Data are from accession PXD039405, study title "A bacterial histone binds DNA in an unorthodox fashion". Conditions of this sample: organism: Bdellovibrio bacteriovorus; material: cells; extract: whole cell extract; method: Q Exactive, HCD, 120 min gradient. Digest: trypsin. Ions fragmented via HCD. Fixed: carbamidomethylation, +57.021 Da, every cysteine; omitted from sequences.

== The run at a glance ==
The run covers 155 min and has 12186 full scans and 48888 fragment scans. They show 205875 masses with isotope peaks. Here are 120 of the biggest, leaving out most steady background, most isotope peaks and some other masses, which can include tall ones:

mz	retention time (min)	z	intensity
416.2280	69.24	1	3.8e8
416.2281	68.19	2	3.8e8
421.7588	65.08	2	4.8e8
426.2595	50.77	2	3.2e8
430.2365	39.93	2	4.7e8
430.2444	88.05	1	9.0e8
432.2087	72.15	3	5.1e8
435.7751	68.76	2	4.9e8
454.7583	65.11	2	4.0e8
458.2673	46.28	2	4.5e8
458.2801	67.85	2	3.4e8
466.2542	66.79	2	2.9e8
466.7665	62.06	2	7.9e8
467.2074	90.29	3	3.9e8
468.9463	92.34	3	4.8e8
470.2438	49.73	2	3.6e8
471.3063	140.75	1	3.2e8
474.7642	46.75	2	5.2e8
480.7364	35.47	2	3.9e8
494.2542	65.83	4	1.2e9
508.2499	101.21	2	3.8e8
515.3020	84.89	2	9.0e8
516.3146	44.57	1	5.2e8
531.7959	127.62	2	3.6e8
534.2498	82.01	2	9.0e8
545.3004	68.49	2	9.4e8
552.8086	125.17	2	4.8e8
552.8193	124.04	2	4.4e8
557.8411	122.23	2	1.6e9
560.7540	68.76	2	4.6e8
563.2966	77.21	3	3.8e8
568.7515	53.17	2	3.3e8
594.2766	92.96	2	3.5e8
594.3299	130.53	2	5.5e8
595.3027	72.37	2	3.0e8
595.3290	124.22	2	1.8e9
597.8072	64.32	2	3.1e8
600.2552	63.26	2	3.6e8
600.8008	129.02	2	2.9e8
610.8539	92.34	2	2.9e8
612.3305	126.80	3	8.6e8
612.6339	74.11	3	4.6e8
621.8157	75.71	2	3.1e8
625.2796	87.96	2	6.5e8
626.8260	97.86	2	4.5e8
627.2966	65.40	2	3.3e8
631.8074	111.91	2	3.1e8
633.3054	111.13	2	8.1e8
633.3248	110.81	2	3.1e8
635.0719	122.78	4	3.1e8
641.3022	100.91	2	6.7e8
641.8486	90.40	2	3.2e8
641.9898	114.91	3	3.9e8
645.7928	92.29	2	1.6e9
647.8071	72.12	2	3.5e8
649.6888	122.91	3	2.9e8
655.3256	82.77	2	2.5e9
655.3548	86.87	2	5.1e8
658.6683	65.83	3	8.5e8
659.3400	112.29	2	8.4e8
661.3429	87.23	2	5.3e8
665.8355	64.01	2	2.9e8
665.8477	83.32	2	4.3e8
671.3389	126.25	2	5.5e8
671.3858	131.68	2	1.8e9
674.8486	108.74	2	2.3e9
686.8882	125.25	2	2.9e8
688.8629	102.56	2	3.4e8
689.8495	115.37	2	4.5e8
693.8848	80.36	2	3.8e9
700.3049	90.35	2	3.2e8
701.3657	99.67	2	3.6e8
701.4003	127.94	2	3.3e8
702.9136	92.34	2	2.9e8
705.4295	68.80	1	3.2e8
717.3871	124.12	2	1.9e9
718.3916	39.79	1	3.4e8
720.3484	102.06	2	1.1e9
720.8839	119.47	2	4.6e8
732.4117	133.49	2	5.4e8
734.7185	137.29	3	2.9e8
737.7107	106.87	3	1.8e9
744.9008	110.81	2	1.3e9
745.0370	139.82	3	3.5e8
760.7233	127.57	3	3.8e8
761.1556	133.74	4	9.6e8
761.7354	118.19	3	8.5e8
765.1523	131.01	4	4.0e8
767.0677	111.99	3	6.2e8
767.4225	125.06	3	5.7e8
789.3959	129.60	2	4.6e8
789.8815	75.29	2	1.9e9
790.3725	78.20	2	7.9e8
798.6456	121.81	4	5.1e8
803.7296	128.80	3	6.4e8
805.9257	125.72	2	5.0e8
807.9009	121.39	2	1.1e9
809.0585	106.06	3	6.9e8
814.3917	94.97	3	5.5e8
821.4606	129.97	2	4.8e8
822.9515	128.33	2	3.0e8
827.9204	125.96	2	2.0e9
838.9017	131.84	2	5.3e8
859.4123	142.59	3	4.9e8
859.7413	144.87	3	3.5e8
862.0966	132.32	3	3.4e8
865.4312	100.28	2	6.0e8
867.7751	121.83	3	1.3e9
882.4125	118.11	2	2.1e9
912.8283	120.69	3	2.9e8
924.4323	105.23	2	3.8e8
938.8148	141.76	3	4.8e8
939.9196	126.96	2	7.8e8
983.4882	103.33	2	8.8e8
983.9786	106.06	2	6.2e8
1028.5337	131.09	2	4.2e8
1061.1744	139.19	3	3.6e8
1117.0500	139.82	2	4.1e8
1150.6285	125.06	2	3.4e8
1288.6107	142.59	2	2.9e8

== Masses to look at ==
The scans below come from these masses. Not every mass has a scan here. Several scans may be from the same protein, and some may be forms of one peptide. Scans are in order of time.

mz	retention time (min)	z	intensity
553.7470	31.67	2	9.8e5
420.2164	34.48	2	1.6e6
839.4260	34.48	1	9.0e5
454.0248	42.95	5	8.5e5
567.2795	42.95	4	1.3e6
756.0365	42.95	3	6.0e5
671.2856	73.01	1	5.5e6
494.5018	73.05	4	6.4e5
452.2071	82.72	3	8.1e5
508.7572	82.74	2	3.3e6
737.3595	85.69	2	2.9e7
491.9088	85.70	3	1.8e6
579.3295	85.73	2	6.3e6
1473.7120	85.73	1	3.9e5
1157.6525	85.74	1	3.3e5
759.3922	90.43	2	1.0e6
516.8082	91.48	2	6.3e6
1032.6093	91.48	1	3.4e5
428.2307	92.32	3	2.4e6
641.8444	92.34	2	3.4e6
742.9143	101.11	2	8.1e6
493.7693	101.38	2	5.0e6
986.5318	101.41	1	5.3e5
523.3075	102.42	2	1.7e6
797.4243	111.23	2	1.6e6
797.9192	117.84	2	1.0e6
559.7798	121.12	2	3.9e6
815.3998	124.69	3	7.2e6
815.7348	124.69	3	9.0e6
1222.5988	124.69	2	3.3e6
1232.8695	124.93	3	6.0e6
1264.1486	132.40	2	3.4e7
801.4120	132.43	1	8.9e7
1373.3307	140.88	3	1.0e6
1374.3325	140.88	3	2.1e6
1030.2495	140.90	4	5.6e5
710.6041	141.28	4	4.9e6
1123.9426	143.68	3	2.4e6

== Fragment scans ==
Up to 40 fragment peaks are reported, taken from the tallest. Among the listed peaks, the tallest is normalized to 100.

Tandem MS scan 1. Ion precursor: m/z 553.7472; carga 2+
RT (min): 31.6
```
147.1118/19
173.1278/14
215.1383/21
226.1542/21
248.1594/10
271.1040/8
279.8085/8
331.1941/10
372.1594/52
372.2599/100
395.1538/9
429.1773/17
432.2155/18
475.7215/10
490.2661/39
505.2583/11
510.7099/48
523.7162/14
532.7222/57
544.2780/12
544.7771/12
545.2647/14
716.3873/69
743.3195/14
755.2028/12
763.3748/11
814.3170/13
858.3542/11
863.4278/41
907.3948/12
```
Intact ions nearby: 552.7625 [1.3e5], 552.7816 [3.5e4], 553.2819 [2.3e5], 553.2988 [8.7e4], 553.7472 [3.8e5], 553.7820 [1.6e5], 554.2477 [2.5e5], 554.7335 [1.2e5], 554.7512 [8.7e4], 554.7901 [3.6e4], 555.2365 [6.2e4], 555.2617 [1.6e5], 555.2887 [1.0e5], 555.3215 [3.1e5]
Peptide candidates: no peptide assigned

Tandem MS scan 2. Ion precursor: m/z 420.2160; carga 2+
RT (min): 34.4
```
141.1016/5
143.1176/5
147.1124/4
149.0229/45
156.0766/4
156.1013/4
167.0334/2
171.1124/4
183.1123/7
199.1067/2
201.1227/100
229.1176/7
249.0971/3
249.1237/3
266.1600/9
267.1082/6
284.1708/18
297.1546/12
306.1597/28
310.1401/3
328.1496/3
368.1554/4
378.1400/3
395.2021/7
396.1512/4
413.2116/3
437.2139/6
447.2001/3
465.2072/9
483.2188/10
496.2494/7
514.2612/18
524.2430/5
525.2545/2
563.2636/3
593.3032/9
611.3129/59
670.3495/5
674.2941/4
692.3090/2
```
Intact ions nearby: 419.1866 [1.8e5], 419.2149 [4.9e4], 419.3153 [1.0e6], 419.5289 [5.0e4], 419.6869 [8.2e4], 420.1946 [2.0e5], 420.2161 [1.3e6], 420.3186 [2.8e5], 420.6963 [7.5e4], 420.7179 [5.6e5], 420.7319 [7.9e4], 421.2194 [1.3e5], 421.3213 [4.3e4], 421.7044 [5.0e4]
Peptide candidates:
1. DLPTEHK (prob. 0.99)
Annotation: 201.1227 = a2 | 611.3129 = y5 | 306.1597 = y5^2+ | 284.1708 = y2 | 514.2612 = y4 | 297.1546 = y5-H2O^2+ | 266.1600 = y2-H2O | 593.3032 = y5-H2O | 465.2072 = int(PTEH) | 496.2494 = y4-H2O | 229.1176 = b2 | 395.2021 = y3-H2O | 267.1082 = int(EH) | 147.1124 = y1 | 171.1124 = int(PT-CO) | 368.1554 = int(TEH) | 413.2116 = y3 | 249.1237 = y4-NH3^2+ | 310.1401 = int(PTE-H2O) | 328.1496 = int(PTE) | 249.0971 = int(EH-H2O) | 199.1067 = int(PT)

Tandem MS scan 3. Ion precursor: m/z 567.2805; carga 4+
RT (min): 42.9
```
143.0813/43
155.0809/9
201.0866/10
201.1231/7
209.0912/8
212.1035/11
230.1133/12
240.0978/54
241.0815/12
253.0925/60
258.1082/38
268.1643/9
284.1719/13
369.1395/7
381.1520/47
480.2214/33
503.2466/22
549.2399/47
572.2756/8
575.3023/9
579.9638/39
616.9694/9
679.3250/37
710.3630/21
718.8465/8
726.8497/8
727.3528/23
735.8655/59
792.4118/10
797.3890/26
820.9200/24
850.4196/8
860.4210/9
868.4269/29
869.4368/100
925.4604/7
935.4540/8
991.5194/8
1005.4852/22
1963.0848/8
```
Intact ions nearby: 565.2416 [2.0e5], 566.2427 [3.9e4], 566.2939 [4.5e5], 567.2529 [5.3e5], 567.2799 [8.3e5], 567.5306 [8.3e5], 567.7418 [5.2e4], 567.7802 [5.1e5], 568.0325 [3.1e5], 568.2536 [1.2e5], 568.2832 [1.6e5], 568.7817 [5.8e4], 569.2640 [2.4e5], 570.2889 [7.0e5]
Peptide candidates:
1. AAEQEPGILSQHHASGPGNTHK (prob. 0.99)
Annotation: 869.4368 = y17^2+ | 735.8655 = y14^2+ | 240.0978 = int(EQ-H2O) | 143.0813 = b2 | 579.9638 = y17^3+ | 258.1082 = int(EQ) | 679.3250 = y13^2+ | 868.4269 = y9 | 797.3890 = y8 | 820.9200 = y16^2+ | 727.3528 = y14-NH3^2+ | 503.2466 = y10^2+ | 1005.4852 = y10 | 710.3630 = y7 | 284.1719 = y2 | 230.1133 = int(EQ-CO) | 212.1035 = int(GPG) | 792.4118 = y15^2+ | 201.0866 = int(AE) | 155.0809 = int(PG) | 268.1643 = int(PGI) | 850.4196 = y9-H2O | 726.8497 = b14-NH3^2+ | 201.1231 = int(LS)

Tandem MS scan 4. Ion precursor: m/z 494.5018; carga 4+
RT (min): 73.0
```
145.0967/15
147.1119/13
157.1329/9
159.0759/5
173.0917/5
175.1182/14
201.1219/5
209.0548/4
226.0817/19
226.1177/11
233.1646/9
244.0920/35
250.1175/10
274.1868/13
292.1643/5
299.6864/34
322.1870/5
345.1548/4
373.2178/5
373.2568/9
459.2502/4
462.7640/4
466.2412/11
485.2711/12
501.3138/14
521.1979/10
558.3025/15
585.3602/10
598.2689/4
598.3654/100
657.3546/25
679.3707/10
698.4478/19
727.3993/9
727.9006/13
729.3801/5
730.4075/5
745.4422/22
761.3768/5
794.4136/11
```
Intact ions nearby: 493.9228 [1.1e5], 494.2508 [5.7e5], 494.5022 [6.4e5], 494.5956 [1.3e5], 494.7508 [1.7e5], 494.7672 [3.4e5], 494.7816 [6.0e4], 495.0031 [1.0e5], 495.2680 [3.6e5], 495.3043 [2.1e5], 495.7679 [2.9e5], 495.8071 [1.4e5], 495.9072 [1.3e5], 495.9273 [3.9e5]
Peptide candidates: unassigned

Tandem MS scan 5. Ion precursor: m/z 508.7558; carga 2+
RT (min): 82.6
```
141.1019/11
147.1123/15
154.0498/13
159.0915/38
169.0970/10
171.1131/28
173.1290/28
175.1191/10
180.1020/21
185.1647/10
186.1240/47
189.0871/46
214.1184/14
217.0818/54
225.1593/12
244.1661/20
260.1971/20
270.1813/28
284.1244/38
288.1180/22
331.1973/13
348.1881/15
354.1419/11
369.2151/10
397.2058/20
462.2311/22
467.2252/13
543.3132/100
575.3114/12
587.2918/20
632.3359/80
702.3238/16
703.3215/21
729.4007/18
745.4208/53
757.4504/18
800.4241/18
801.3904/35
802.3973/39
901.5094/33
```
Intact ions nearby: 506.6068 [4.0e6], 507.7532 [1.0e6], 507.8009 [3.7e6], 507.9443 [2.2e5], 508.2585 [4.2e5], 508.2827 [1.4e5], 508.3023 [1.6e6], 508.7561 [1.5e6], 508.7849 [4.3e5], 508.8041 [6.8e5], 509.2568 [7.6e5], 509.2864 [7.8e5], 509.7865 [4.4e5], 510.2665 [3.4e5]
Peptide candidates:
1. SEAWPADLK (prob. 0.99)
Annotation: 543.3132 = y5 | 217.0818 = b2 | 189.0871 = a2 | 284.1244 = int(PAD) | 159.0915 = Imm-W | 288.1180 = b3 | 260.1971 = y2 | 397.2058 = int(PADL) | 800.4241 = y7 | 729.4007 = y6 | 147.1123 = y1
Apparently also in the isolation window: IGVLGLNGSGK, charge 2, m/z 507.80; its peaks: 171.1131 = b2 | 270.1813 = b3 | 348.1881 = y4 | 462.2311 = y5 | 575.3114 = y6 | 632.3359 = y7 | 745.4208 = y8 | 901.5094 = y10

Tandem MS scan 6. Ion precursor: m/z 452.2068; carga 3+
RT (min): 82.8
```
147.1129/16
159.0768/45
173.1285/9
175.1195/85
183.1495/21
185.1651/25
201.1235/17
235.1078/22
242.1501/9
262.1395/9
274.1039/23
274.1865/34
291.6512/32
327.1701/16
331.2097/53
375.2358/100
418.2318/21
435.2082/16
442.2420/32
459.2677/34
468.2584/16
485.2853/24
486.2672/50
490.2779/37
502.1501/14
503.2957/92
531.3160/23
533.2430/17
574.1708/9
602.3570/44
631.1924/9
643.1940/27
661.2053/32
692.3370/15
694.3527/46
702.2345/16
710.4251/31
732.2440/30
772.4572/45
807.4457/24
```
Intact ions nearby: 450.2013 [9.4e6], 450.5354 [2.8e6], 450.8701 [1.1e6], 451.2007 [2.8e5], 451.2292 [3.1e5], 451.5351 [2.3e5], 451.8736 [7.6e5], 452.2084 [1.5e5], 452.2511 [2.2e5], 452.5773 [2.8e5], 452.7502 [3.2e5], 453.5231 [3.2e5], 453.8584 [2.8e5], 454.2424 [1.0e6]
Peptide candidates: no reliable match

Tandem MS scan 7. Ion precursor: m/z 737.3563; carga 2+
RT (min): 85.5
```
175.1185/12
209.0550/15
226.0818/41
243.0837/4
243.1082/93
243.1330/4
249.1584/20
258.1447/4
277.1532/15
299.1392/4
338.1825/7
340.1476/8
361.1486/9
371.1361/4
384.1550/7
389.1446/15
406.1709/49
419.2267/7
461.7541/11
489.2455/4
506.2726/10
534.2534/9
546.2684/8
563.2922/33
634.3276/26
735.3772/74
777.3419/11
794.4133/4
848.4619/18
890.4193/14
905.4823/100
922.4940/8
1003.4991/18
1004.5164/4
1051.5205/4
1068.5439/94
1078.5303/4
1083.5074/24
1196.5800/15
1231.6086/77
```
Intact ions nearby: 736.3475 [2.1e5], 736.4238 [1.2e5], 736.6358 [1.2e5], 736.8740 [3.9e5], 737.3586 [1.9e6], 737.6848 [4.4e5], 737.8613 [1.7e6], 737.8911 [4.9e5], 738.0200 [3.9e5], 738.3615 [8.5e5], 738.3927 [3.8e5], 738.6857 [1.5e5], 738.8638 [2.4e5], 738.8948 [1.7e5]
Peptide candidates:
1. NQYYGITAGPAYR (prob. 0.99)
Annotation: 905.4823 = y9 | 1068.5439 = y10 | 243.1082 = b2 | 1231.6086 = y11 | 735.3772 = y7 | 406.1709 = b3 | 226.0818 = b2-NH3 | 563.2922 = y5 | 634.3276 = y6 | 848.4619 = y8 | 389.1446 = b3-NH3 | 175.1185 = y1 | 506.2726 = y4 | 546.2684 = y5-NH3 | 384.1550 = int(YYG) | 338.1825 = y2 | 489.2455 = y4-NH3 | 1051.5205 = y10-NH3

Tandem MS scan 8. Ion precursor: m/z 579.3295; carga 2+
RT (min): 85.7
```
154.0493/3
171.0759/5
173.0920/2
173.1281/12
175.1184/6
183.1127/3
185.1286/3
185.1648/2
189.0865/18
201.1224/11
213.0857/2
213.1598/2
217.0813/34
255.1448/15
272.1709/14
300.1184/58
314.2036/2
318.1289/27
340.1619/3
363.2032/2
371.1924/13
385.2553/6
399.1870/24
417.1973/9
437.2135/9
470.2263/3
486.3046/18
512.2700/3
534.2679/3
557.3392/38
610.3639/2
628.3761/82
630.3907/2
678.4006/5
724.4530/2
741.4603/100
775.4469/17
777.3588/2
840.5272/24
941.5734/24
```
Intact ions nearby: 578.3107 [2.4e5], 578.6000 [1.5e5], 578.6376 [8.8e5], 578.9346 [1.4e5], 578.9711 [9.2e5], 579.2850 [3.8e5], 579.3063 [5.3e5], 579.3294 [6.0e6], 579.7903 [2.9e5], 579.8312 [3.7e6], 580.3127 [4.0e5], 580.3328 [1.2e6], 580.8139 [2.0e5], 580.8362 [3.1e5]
Peptide candidates:
1. SETVIAATLPR (prob. 0.99)
Annotation: 741.4603 = y7 | 628.3761 = y6 | 300.1184 = b3-H2O | 557.3392 = y5 | 217.0813 = b2 | 318.1289 = b3 | 399.1870 = b4-H2O | 941.5734 = y9 | 840.5272 = y8 | 486.3046 = y4 | 189.0865 = a2 | 255.1448 = y2-NH3 | 272.1709 = y2 | 173.1281 = int(TV-CO) | 201.1224 = int(TV) | 417.1973 = b4 | 385.2553 = y3 | 175.1184 = y1 | 183.1127 = int(TV-H2O) | 512.2700 = b5-H2O | 185.1286 = int(IA) | 185.1648 = int(VI-CO) | 173.0920 = int(AT) | 610.3639 = y6-H2O | 213.1598 = int(VI)

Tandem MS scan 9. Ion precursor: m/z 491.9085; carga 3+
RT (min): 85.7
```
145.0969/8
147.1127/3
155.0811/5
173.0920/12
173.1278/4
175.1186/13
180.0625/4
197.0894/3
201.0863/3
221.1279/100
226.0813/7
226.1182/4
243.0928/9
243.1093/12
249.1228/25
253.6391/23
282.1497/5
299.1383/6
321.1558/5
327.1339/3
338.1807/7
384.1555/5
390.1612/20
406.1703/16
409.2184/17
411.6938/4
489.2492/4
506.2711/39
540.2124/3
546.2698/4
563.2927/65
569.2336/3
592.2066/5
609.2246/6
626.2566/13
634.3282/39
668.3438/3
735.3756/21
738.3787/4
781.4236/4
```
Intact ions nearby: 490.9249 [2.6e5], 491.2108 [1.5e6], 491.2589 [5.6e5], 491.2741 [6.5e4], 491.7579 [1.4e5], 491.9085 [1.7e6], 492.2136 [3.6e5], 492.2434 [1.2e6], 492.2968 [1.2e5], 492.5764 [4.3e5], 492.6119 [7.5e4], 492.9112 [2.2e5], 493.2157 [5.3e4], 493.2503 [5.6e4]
The same neutral mass as scan 7, in a different charge state and at about the same time. Shared peaks include that scan's b2, b3, y1, y2, y4, y5, y6 and y7.
Peptide candidates:
1. NQYYGITAGPAYR (prob. 0.99)
Annotation: 563.2927 = y5 | 634.3282 = y6 | 506.2711 = y4 | 253.6391 = y4^2+ | 735.3756 = y7 | 409.2184 = y3 | 406.1703 = b3 | 626.2566 = b5 | 175.1186 = y1 | 243.1093 = b2 | 173.0920 = int(TA) | 145.0969 = int(TA-CO) | 226.0813 = b2-NH3 | 338.1807 = y2 | 609.2246 = b5-NH3 | 299.1383 = int(YY-CO) | 321.1558 = y2-NH3 | 384.1555 = int(YYG) | 282.1497 = y5^2+ | 155.0811 = int(GP) | 489.2492 = y4-NH3 | 546.2698 = y5-NH3 | 226.1182 = int(AGP) | 327.1339 = int(YY) | 569.2336 = b4

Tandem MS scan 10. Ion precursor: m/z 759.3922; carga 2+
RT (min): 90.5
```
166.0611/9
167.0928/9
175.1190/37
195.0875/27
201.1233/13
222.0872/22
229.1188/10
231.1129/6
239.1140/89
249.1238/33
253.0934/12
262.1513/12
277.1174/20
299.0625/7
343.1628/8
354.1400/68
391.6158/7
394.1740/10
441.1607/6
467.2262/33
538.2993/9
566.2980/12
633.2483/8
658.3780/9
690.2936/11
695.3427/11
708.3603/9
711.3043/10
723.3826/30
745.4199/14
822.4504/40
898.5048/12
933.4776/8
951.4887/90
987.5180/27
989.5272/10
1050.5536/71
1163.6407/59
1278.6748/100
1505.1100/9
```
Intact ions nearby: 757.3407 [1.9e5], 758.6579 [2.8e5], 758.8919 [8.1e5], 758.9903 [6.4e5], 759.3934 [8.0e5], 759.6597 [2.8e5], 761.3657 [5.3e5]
Peptide candidates:
1. THDLVEVSSFVQR picked at isotope +1 (prob. 0.99)
Annotation: 1278.6748 = y11 | 951.4887 = y8 | 239.1140 = b2 | 1050.5536 = y9 | 354.1400 = b3 | 1163.6407 = y10 | 822.4504 = y7 | 175.1190 = y1 | 467.2262 = b4 | 723.3826 = y6 | 201.1233 = int(DL-CO) | 253.0934 = int(HD) | 566.2980 = b5 | 695.3427 = b6 | 229.1188 = int(DL) | 538.2993 = a5 | 708.3603 = y12^2+ | 933.4776 = y8-H2O

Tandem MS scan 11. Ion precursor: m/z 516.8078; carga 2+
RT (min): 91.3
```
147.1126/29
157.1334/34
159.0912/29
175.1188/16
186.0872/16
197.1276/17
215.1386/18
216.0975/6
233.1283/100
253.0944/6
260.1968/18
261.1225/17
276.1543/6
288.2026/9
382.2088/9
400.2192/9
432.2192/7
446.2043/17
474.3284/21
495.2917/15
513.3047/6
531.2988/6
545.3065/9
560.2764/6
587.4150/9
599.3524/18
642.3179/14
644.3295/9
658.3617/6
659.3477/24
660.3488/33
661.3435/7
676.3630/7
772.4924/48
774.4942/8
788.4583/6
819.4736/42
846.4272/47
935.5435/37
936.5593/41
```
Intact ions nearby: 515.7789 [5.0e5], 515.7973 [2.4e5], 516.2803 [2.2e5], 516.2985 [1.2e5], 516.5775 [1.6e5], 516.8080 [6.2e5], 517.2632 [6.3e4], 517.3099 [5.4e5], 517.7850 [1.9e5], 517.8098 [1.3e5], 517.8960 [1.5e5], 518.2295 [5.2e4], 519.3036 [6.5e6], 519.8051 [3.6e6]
Peptide candidates:
1. PYGQITLLK (prob. 0.99)
Annotation: 233.1283 = a2 | 772.4924 = y7 | 147.1126 = y1 | 474.3284 = y4 | 260.1968 = y2 | 261.1225 = b2 | 446.2043 = b4 | 642.3179 = b6-H2O | 587.4150 = y5 | 400.2192 = int(GQIT)

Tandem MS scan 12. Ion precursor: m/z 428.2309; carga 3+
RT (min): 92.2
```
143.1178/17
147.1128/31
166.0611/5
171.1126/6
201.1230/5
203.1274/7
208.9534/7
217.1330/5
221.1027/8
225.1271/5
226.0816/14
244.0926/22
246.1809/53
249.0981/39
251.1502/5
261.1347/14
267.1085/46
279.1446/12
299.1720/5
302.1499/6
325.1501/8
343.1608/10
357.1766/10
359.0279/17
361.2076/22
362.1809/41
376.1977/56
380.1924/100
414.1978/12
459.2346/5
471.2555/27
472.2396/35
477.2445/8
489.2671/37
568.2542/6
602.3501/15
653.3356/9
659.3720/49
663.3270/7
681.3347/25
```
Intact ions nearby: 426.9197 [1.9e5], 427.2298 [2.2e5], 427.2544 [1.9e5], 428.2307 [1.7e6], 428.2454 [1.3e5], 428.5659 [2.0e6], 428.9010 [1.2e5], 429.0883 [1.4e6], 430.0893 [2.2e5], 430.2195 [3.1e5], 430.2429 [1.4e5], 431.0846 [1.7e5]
Peptide candidates:
1. EHLPFGLQDVK (prob. 0.99)
Annotation: 380.1924 = b3 | 246.1809 = y2 | 659.3720 = y6 | 267.1085 = b2 | 362.1809 = b3-H2O | 249.0981 = b2-H2O | 489.2671 = y4 | 472.2396 = y4-NH3 | 147.1128 = y1 | 471.2555 = y4-H2O | 681.3347 = b6 | 244.0926 = int(QD) | 361.2076 = y3 | 143.1178 = int(GL-CO) | 602.3501 = y5 | 414.1978 = int(GLQD) | 357.1766 = int(LQD) | 343.1608 = int(QDV) | 653.3356 = a6 | 477.2445 = b4 | 663.3270 = b6-H2O | 171.1126 = int(GL) | 302.1499 = int(PFG) | 459.2346 = b4-H2O | 299.1720 = int(GLQ) | 251.1502 = int(HL)

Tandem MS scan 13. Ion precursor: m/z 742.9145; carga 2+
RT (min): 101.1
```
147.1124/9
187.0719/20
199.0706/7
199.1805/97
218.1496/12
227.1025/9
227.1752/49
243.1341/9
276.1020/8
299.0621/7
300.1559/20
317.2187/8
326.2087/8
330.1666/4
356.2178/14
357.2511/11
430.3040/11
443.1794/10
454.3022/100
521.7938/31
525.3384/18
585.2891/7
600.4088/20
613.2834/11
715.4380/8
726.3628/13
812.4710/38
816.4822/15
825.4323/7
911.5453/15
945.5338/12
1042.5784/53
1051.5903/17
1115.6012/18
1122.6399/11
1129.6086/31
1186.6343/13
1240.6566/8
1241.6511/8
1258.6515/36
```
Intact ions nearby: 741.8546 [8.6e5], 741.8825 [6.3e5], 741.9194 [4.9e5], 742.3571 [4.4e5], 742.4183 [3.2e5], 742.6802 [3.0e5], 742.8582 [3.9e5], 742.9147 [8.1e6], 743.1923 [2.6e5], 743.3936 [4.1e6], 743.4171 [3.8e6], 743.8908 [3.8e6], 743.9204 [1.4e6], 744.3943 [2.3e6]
Peptide candidates:
1. LIESPETDGLIVAK (prob. 0.99)
Annotation: 199.1805 = a2 | 1042.5784 = y10 | 227.1752 = b2 | 1258.6515 = y12 | 521.7938 = y10^2+ | 1129.6086 = y11 | 600.4088 = y6 | 816.4822 = y8 | 356.2178 = b3 | 945.5338 = y9 | 218.1496 = y2 | 430.3040 = y4 | 613.2834 = int(PETDGL) | 443.1794 = int(ESPE) | 147.1124 = y1 | 243.1341 = int(IE) | 227.1025 = int(PE) | 317.2187 = y3 | 715.4380 = y7 | 330.1666 = int(IES)
Apparently also in the isolation window: GEIAGM(+15.99)VGMVAPPLK, charge 2, m/z 743.39; its peaks: 187.0719 = b2 | 300.1559 = b3 | 357.2511 = y3 | 454.3022 = y4 | 525.3384 = y5 | 812.4710 = y8 | 1115.6012 = y11 | 1186.6343 = y12

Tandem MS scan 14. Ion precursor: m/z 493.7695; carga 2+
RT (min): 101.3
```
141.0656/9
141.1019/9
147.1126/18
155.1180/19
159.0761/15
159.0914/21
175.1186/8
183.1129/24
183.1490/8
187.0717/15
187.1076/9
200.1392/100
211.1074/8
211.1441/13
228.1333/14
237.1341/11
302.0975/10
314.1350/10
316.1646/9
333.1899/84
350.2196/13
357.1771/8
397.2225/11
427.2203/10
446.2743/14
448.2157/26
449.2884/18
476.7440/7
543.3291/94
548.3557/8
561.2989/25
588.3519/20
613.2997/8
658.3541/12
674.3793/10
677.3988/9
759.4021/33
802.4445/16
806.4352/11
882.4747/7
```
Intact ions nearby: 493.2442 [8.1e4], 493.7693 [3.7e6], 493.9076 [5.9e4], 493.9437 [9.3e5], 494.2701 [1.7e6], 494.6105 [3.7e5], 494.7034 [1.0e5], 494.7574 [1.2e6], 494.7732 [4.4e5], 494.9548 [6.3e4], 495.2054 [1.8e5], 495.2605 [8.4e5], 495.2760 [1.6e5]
Peptide candidates:
1. NLTDPLWK (prob. 0.99)
Annotation: 200.1392 = a2 | 543.3291 = y4 | 333.1899 = y2 | 759.4021 = y6 | 159.0914 = Imm-W | 147.1126 = y1 | 228.1333 = b2 | 446.2743 = y3 | 211.1441 = int(PL) | 658.3541 = y5 | 397.2225 = int(PLW) | 314.1350 = int(TDP) | 427.2203 = int(LTDP) | 316.1646 = y2-NH3 | 183.1490 = int(PL-CO) | 211.1074 = b2-NH3
Apparently also in the isolation window: HVIVVEEIIDTGR, charge 3, m/z 493.94; its peaks: 175.1186 = y1 | 237.1341 = b2 | 350.2196 = b3 | 448.2157 = y4 | 449.2884 = b4 | 548.3557 = b5 | 561.2989 = y5 | 674.3793 = y6 | 677.3988 = b6 | 806.4352 = b7

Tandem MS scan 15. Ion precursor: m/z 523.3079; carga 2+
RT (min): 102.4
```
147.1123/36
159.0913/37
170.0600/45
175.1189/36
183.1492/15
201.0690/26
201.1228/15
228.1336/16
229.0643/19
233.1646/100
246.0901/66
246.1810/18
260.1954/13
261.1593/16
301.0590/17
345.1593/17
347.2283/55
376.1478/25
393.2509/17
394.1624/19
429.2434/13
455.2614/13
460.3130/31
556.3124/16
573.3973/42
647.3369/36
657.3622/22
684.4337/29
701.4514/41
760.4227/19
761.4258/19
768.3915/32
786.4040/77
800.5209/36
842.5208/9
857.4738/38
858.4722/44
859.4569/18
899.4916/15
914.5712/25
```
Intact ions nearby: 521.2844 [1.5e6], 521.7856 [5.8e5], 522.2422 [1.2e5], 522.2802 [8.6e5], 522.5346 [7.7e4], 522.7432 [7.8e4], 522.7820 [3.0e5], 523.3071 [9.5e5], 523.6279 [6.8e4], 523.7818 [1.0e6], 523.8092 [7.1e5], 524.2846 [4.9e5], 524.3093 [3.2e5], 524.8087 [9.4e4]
Peptide candidates:
1. MNVQLISLK (prob. 0.99)
Annotation: 786.4040 = b7 | 246.0901 = b2 | 347.2283 = y3 | 573.3973 = y5 | 701.4514 = y6 | 800.5209 = y7 | 147.1123 = y1 | 460.3130 = y4 | 684.4337 = y6-NH3 | 914.5712 = y8 | 229.0643 = b2-NH3 | 345.1593 = b3 | 228.1336 = int(VQ) | 899.4916 = b8 | 201.1228 = int(IS) | 260.1954 = y2 | 455.2614 = int(NVQL)

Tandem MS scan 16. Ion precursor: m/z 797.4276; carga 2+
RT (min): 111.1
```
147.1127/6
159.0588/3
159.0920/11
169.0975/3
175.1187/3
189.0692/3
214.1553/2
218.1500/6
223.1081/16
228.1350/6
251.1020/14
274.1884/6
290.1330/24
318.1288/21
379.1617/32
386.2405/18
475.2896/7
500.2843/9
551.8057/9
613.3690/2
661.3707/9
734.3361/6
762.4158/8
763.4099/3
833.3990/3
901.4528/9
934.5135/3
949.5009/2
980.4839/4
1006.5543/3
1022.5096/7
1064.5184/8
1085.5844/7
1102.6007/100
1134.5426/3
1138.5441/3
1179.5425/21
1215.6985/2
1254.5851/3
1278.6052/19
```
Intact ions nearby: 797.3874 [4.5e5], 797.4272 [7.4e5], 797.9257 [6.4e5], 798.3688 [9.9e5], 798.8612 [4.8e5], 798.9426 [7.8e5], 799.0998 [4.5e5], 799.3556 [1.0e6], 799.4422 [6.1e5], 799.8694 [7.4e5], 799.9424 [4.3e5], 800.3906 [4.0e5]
Peptide candidates:
1. SYQIPAGTNGLFVAR (prob. 0.85)
2. none of these (prob. 0.15)
Annotation: 1102.6007 = y11 | 379.1617 = b3 | 223.1081 = a2 | 251.1020 = b2 | 551.8057 = y11^2+ | 1085.5844 = y11-NH3 | 934.5135 = y9 | 175.1187 = y1 | 169.0975 = int(PA) | 1215.6985 = y12
Apparently also in the isolation window: MWVDYCQLNPAAK, charge 2, m/z 798.37; its peaks: 147.1127 = y1 | 218.1500 = y2 | 318.1288 = b2 | 386.2405 = y4 | 500.2843 = y5 | 613.3690 = y6 | 901.4528 = y8 | 1064.5184 = y9 | 1179.5425 = y10

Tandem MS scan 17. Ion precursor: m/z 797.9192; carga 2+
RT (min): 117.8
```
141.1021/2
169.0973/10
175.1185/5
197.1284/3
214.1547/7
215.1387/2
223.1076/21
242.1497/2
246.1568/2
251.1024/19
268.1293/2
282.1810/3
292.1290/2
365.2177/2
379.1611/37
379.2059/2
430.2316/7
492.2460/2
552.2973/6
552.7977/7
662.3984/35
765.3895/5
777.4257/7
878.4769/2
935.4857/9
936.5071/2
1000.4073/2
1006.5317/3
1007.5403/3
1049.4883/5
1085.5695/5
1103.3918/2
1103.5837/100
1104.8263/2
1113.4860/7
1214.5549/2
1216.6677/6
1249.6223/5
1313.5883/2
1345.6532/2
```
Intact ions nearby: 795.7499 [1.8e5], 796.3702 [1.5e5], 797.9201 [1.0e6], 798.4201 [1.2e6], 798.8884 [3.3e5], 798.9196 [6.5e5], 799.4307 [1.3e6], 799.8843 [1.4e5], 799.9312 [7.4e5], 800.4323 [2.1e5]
Compared with scan 16, this peptide measures about 0.98 Da heavier. The peaks in common include scan 16's b2, b3 and y1. Moved by the same mass, divided by the ion's charge: that scan's y9 to 935.4857, y11 to 1103.5837, y11^2+ to 552.2973, y12 to 1216.6677.
Peptide candidates:
1. SYQIPAGTN(+0.98)GLFVAR (prob. 0.90)
Annotation: 1103.5837 = y11 | 379.1611 = b3 | 662.3984 = y6 | 223.1076 = a2 | 251.1024 = b2 | 169.0973 = int(PA) | 935.4857 = y9 | 777.4257 = y7 | 552.7977 = y11^2+ iso1 | 214.1547 = int(QI-CO) | 1216.6677 = y12 | 552.2973 = y11^2+ | 1085.5695 = y11-H2O | 175.1185 = y1 | 1007.5403 = y10 iso1 | 282.1810 = int(IPA) | 1006.5317 = y10 | 141.1021 = int(PA-CO) | 492.2460 = b4 | 878.4769 = y8 | 292.1290 = int(YQ) | 246.1568 = y2 | 242.1497 = int(QI)

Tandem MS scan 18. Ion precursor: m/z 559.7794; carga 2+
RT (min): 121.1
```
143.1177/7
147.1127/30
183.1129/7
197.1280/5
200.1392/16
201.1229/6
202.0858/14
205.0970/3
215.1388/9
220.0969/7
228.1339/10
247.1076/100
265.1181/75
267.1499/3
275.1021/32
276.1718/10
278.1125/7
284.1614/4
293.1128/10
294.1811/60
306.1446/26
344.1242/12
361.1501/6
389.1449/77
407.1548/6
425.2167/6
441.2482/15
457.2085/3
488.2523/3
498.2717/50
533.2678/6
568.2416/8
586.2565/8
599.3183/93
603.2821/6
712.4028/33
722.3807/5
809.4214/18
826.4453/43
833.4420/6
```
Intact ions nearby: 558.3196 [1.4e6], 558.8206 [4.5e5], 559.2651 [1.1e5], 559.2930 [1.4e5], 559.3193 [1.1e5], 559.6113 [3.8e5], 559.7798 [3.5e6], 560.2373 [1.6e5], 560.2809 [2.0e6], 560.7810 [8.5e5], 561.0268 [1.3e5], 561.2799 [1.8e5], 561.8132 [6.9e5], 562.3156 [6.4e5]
Peptide candidates:
1. EYNLTGFFK (prob. 0.99)
Annotation: 599.3183 = y5 | 389.1449 = b3-H2O | 265.1181 = a2 | 294.1811 = y2 | 498.2717 = y4 | 826.4453 = y7 | 712.4028 = y6 | 275.1021 = b2-H2O | 147.1127 = y1 | 306.1446 = int(TGF) | 809.4214 = y7-NH3 | 200.1392 = int(NL-CO) | 441.2482 = y3 | 293.1128 = b2 | 228.1339 = int(NL) | 276.1718 = y2-H2O | 215.1388 = int(LT) | 278.1125 = int(YN) | 603.2821 = b5-H2O | 407.1548 = b3 | 197.1280 = int(LT-H2O) | 205.0970 = int(GF)

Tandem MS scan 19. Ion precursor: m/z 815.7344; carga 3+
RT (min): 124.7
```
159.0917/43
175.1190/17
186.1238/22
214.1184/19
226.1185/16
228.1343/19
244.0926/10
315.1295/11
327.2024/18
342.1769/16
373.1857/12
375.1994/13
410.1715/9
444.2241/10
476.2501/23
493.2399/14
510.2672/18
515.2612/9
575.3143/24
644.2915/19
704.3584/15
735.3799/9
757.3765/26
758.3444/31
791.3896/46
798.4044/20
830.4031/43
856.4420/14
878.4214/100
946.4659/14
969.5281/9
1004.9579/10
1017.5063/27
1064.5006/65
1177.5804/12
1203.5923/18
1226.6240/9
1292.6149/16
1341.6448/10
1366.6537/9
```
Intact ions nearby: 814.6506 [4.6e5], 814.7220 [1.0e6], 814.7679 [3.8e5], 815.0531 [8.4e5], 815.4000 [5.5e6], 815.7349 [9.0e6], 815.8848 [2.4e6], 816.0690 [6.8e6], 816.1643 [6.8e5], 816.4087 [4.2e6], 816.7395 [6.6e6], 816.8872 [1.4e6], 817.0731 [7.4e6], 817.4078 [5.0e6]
Peptide candidates:
1. LNNPAPQFAAQDLWSSEVTAER picked at isotope +1 (prob. 0.99)
Annotation: 878.4214 = y8 | 1064.5006 = y9 | 791.3896 = y7 | 159.0917 = Imm-W | 575.3143 = y5 | 476.2501 = y4 | 228.1343 = b2 | 510.2672 = b5 | 175.1190 = y1 | 226.1185 = int(PQ) | 1292.6149 = y11 | 342.1769 = b3 | 704.3584 = y6 | 493.2399 = b5-NH3 | 375.1994 = y3 | 1177.5804 = y10 | 373.1857 = int(PQF) | 315.1295 = int(AQD) | 444.2241 = int(APQF) | 244.0926 = int(QD) | 735.3799 = b7 | 515.2612 = int(PQFAA)

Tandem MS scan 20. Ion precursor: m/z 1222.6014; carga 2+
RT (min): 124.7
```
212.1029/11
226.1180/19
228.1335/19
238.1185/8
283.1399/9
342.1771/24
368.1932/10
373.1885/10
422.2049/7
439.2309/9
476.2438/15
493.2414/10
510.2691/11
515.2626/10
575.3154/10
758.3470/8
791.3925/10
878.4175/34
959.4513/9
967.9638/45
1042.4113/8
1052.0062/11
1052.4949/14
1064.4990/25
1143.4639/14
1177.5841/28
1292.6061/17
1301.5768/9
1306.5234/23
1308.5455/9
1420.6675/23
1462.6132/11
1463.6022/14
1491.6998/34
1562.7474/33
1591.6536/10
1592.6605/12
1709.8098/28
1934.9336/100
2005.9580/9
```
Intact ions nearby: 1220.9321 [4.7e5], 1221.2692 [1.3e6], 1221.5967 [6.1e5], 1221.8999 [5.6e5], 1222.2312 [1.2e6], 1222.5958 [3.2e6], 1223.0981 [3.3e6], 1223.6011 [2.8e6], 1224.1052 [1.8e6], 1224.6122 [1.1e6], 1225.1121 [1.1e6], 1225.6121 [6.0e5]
Peptide candidates:
1. LNNPAPQFAAQDLWSSEVTAER (prob. 0.99)
Annotation: 1934.9336 = y17 | 967.9638 = y17^2+ | 1491.6998 = y13 | 878.4175 = y8 | 1562.7474 = y14 | 1709.8098 = y15 | 1177.5841 = y10 | 1064.4990 = y9 | 342.1771 = b3 | 1420.6675 = y12 | 228.1335 = b2 | 226.1180 = int(PQ) | 1292.6061 = y11 | 476.2438 = y4 | 212.1029 = int(NP) | 1052.0062 = y19^2+ | 510.2691 = b5 | 515.2626 = int(PQFAA) | 373.1885 = int(PQF) | 493.2414 = b5-NH3 | 575.3154 = y5 | 791.3925 = y7 | 439.2309 = b4 | 2005.9580 = y18 | 283.1399 = int(NPA) | 959.4513 = y17-NH3^2+ | 422.2049 = b4-NH3

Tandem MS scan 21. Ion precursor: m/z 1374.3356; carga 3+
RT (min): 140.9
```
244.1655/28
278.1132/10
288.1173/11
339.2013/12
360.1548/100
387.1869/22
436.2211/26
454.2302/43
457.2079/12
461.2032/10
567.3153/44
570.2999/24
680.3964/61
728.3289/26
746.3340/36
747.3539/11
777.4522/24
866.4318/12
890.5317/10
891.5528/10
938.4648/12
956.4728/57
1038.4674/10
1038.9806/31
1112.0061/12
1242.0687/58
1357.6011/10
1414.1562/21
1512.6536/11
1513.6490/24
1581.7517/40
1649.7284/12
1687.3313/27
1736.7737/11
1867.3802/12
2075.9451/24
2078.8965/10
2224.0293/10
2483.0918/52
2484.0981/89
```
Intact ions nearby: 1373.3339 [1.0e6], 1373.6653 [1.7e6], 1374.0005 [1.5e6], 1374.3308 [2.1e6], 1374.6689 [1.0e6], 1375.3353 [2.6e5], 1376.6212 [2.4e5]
Peptide candidates:
1. VGETPFDPLPGAIDLIPYFPELSHGVCGTGDSFETGTPK picked at isotope +3 (prob. 0.90)
Annotation: 360.1548 = int(PFD) | 2484.0981 = y23 iso1 | 1242.0687 = y23^2+ | 956.4728 = b9 | 2483.0918 = y23 | 567.3153 = int(PGAIDL) | 454.2302 = int(PGAID) | 1581.7517 = y30^2+ | 746.3340 = b7 | 244.1655 = y2 | 728.3289 = y14^2+ | 1513.6490 = y15 iso1 | 2075.9451 = y20 | 387.1869 = b4 | 866.4318 = y8 | 1112.0061 = y21^2+ | 339.2013 = int(LPGA) | 1649.7284 = y16 | 457.2079 = int(PFDP) | 938.4648 = b9-H2O | 1736.7737 = y17 | 288.1173 = int(GET) | 1512.6536 = y15 | 461.2032 = int(TPFD) | 1038.4674 = y10

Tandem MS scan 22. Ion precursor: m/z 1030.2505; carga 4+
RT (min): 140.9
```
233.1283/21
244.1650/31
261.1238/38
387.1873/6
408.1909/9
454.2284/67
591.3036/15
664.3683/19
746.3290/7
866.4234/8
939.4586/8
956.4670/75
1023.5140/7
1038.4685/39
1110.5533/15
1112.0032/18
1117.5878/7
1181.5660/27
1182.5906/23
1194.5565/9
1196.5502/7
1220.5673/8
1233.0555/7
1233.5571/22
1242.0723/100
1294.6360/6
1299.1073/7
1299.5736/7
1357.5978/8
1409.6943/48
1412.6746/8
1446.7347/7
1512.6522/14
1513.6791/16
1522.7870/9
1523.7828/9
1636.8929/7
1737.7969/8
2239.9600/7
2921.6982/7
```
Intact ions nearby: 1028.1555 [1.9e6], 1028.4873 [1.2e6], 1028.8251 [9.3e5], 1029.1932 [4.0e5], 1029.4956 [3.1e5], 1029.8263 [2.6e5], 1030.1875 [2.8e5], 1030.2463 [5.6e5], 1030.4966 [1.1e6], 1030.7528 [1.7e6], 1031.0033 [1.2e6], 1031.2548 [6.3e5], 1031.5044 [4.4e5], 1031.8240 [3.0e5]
Peptide candidates:
1. VGETPFDPLPGAIDLIPYFPELSHGVCGTGDSFETGTPK (prob. 0.90)
Annotation: 1242.0723 = y23^2+ | 956.4670 = b9 | 454.2284 = int(PGAID) | 1409.6943 = b14 | 1038.4685 = y10 | 261.1238 = int(PY) | 244.1650 = y2 | 1181.5660 = b12 | 1233.5571 = y23-NH3^2+ | 233.1283 = int(PY-CO) | 1112.0032 = y21^2+ | 1110.5533 = b11 | 1512.6522 = y15 | 408.1909 = int(PYF) | 1523.7828 = b15 iso1 | 1522.7870 = b15 | 1412.6746 = y26^2+ | 866.4234 = y8 | 1196.5502 = y12 | 1233.0555 = y23-H2O^2+ | 746.3290 = b7 | 1294.6360 = b24-H2O^2+ | 387.1873 = b4

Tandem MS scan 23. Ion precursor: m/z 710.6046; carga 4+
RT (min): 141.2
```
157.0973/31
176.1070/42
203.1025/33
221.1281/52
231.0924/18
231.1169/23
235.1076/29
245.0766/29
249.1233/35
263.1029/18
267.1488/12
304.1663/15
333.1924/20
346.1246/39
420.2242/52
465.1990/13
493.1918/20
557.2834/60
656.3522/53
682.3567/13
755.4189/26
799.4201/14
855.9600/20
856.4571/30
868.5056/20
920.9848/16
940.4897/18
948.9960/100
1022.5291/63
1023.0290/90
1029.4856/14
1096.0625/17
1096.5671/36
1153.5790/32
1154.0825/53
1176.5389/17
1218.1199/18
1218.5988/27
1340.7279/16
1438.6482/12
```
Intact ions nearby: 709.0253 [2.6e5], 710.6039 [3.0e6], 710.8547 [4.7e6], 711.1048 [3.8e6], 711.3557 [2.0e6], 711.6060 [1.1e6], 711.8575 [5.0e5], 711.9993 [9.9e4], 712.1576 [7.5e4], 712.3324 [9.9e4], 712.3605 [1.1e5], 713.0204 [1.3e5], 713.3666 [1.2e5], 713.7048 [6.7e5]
Peptide candidates:
1. GVFTEDFFGELLRDETDLVVHSWK (prob. 0.99)
Annotation: 948.9960 = y16^2+ | 1023.0290 = y17^2+ iso1 | 1022.5291 = y17^2+ | 557.2834 = y4 | 656.3522 = y5 | 1154.0825 = y19^2+ iso1 | 221.1281 = int(FT-CO) | 420.2242 = y3 | 346.1246 = int(TED) | 1096.5671 = y18^2+ iso1 | 249.1233 = int(FT) | 1153.5790 = y19^2+ | 157.0973 = b2 | 856.4571 = y14^2+ iso1 | 235.1076 = int(DF-CO) | 245.0766 = int(ED) | 755.4189 = y6 | 333.1924 = y2 | 855.9600 = y14^2+ | 493.1918 = int(FTED) | 868.5056 = y7 | 263.1029 = int(DF) | 940.4897 = y16-NH3^2+ | 1096.0625 = y18^2+ | 304.1663 = b3 | 799.4201 = y13^2+

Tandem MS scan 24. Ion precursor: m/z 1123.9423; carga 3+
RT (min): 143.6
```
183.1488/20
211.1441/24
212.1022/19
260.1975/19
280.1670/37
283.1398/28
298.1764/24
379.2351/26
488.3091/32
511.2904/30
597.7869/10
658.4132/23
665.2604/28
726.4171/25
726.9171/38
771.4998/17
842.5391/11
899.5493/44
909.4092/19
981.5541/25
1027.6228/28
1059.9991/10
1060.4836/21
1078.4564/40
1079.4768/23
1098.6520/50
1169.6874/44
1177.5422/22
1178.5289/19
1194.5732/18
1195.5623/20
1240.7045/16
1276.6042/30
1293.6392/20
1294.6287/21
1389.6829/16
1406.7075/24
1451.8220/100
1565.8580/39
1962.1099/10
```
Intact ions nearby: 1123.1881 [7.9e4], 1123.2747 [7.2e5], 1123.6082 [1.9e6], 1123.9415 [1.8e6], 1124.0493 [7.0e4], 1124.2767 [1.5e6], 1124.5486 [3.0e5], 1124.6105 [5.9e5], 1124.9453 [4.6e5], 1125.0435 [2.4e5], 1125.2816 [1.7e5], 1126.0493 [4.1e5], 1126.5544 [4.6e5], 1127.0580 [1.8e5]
Peptide candidates:
1. QYFNELNWVVLPLSVNPNAAAQGALAVEVLK picked at isotope +2 (prob. 0.99)
Annotation: 1451.8220 = y15 | 1098.6520 = y11 | 1169.6874 = y12 | 899.5493 = y9 | 1078.4564 = b8-NH3 | 1565.8580 = y16 | 726.9171 = y15^2+ iso1 | 280.1670 = int(PLS-H2O) | 488.3091 = y4 | 1276.6042 = b10-NH3 | 511.2904 = int(PLSVN) | 1027.6228 = y10 | 665.2604 = b5-NH3 | 283.1398 = int(PNA) | 981.5541 = y20^2+ | 726.4171 = y15^2+ | 298.1764 = int(PLS) | 211.1441 = int(LP) | 1406.7075 = b11 | 658.4132 = y6 | 1177.5422 = b9-NH3 | 1293.6392 = b10 | 183.1488 = int(LP-CO) | 260.1975 = y2 | 909.4092 = b7 | 212.1022 = int(NP) | 1194.5732 = b9 | 771.4998 = y7 | 1389.6829 = b11-NH3 | 842.5391 = y8 | 1962.1099 = y20

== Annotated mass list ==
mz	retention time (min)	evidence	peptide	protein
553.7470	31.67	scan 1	unknown	-
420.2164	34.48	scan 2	DLPTEHK	hemC
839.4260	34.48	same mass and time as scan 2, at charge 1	DLPTEHK	hemC
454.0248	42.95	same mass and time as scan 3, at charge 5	AAEQEPGILSQHHASGPGNTHK	hemC
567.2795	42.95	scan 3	AAEQEPGILSQHHASGPGNTHK	hemC
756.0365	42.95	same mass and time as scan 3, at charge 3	AAEQEPGILSQHHASGPGNTHK	hemC
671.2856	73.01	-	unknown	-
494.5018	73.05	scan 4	unknown	-
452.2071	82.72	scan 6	unknown	-
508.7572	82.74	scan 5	SEAWPADLK	hemC
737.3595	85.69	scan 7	NQYYGITAGPAYR	ompX
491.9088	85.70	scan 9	NQYYGITAGPAYR	ompX
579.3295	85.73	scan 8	SETVIAATLPR	hemC
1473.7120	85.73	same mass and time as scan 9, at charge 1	NQYYGITAGPAYR	ompX
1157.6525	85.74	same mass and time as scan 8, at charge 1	SETVIAATLPR	hemC
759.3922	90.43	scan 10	THDLVEVSSFVQR picked at isotope +1	Putative MTA/SAH nucleosidase (Q6MPK6)
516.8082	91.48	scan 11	PYGQITLLK	hemC
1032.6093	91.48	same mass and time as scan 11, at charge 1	PYGQITLLK	hemC
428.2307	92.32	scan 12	EHLPFGLQDVK	hemC
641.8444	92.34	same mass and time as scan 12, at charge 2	EHLPFGLQDVK	hemC
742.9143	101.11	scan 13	LIESPETDGLIVAK	hemC
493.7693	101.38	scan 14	NLTDPLWK	hemC
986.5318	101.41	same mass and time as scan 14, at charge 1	NLTDPLWK	hemC
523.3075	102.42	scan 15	MNVQLISLK	Putative MTA/SAH nucleosidase (Q6MPK6)
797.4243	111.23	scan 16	SYQIPAGTNGLFVAR	hemC
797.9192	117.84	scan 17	SYQIPAGTN(+0.98)GLFVAR	hemC
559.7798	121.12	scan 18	EYNLTGFFK	hemC
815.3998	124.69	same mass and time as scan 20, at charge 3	LNNPAPQFAAQDLWSSEVTAER	hemC
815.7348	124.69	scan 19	LNNPAPQFAAQDLWSSEVTAER picked at isotope +1	hemC
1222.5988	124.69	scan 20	LNNPAPQFAAQDLWSSEVTAER	hemC
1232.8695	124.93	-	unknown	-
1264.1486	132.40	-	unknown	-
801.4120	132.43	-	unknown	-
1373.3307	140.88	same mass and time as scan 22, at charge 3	VGETPFDPLPGAIDLIPYFPELSHGVCGTGDSFETGTPK	Putative MTA/SAH nucleosidase (Q6MPK6)
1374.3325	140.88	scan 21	VGETPFDPLPGAIDLIPYFPELSHGVCGTGDSFETGTPK picked at isotope +3	Putative MTA/SAH nucleosidase (Q6MPK6)
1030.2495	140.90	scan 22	VGETPFDPLPGAIDLIPYFPELSHGVCGTGDSFETGTPK	Putative MTA/SAH nucleosidase (Q6MPK6)
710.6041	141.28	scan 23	GVFTEDFFGELLRDETDLVVHSWK	hemC
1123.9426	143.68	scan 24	QYFNELNWVVLPLSVNPNAAAQGALAVEVLK picked at isotope +2	hemC

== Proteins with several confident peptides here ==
- Scans 2, 3, 5, 8, 11, 12, 13, 14, 16, 17, 18, 19, 20, 23 and 24: 13 peptides of Hydroxymethylbilane synthase (hemC, Q6MHU0). These scans cover residues 45-52, 57-98, 131-150, 165-178, 201-231, 278-286, 302-323, 328-351 and 449-470 of its 502 residues.
- Scans 10, 15, 21 and 22: 3 peptides of Putative MTA/SAH nucleosidase (Bd0846, Q6MPK6). These scans cover residues 61-73, 84-122 and 142-150 of its 187 residues.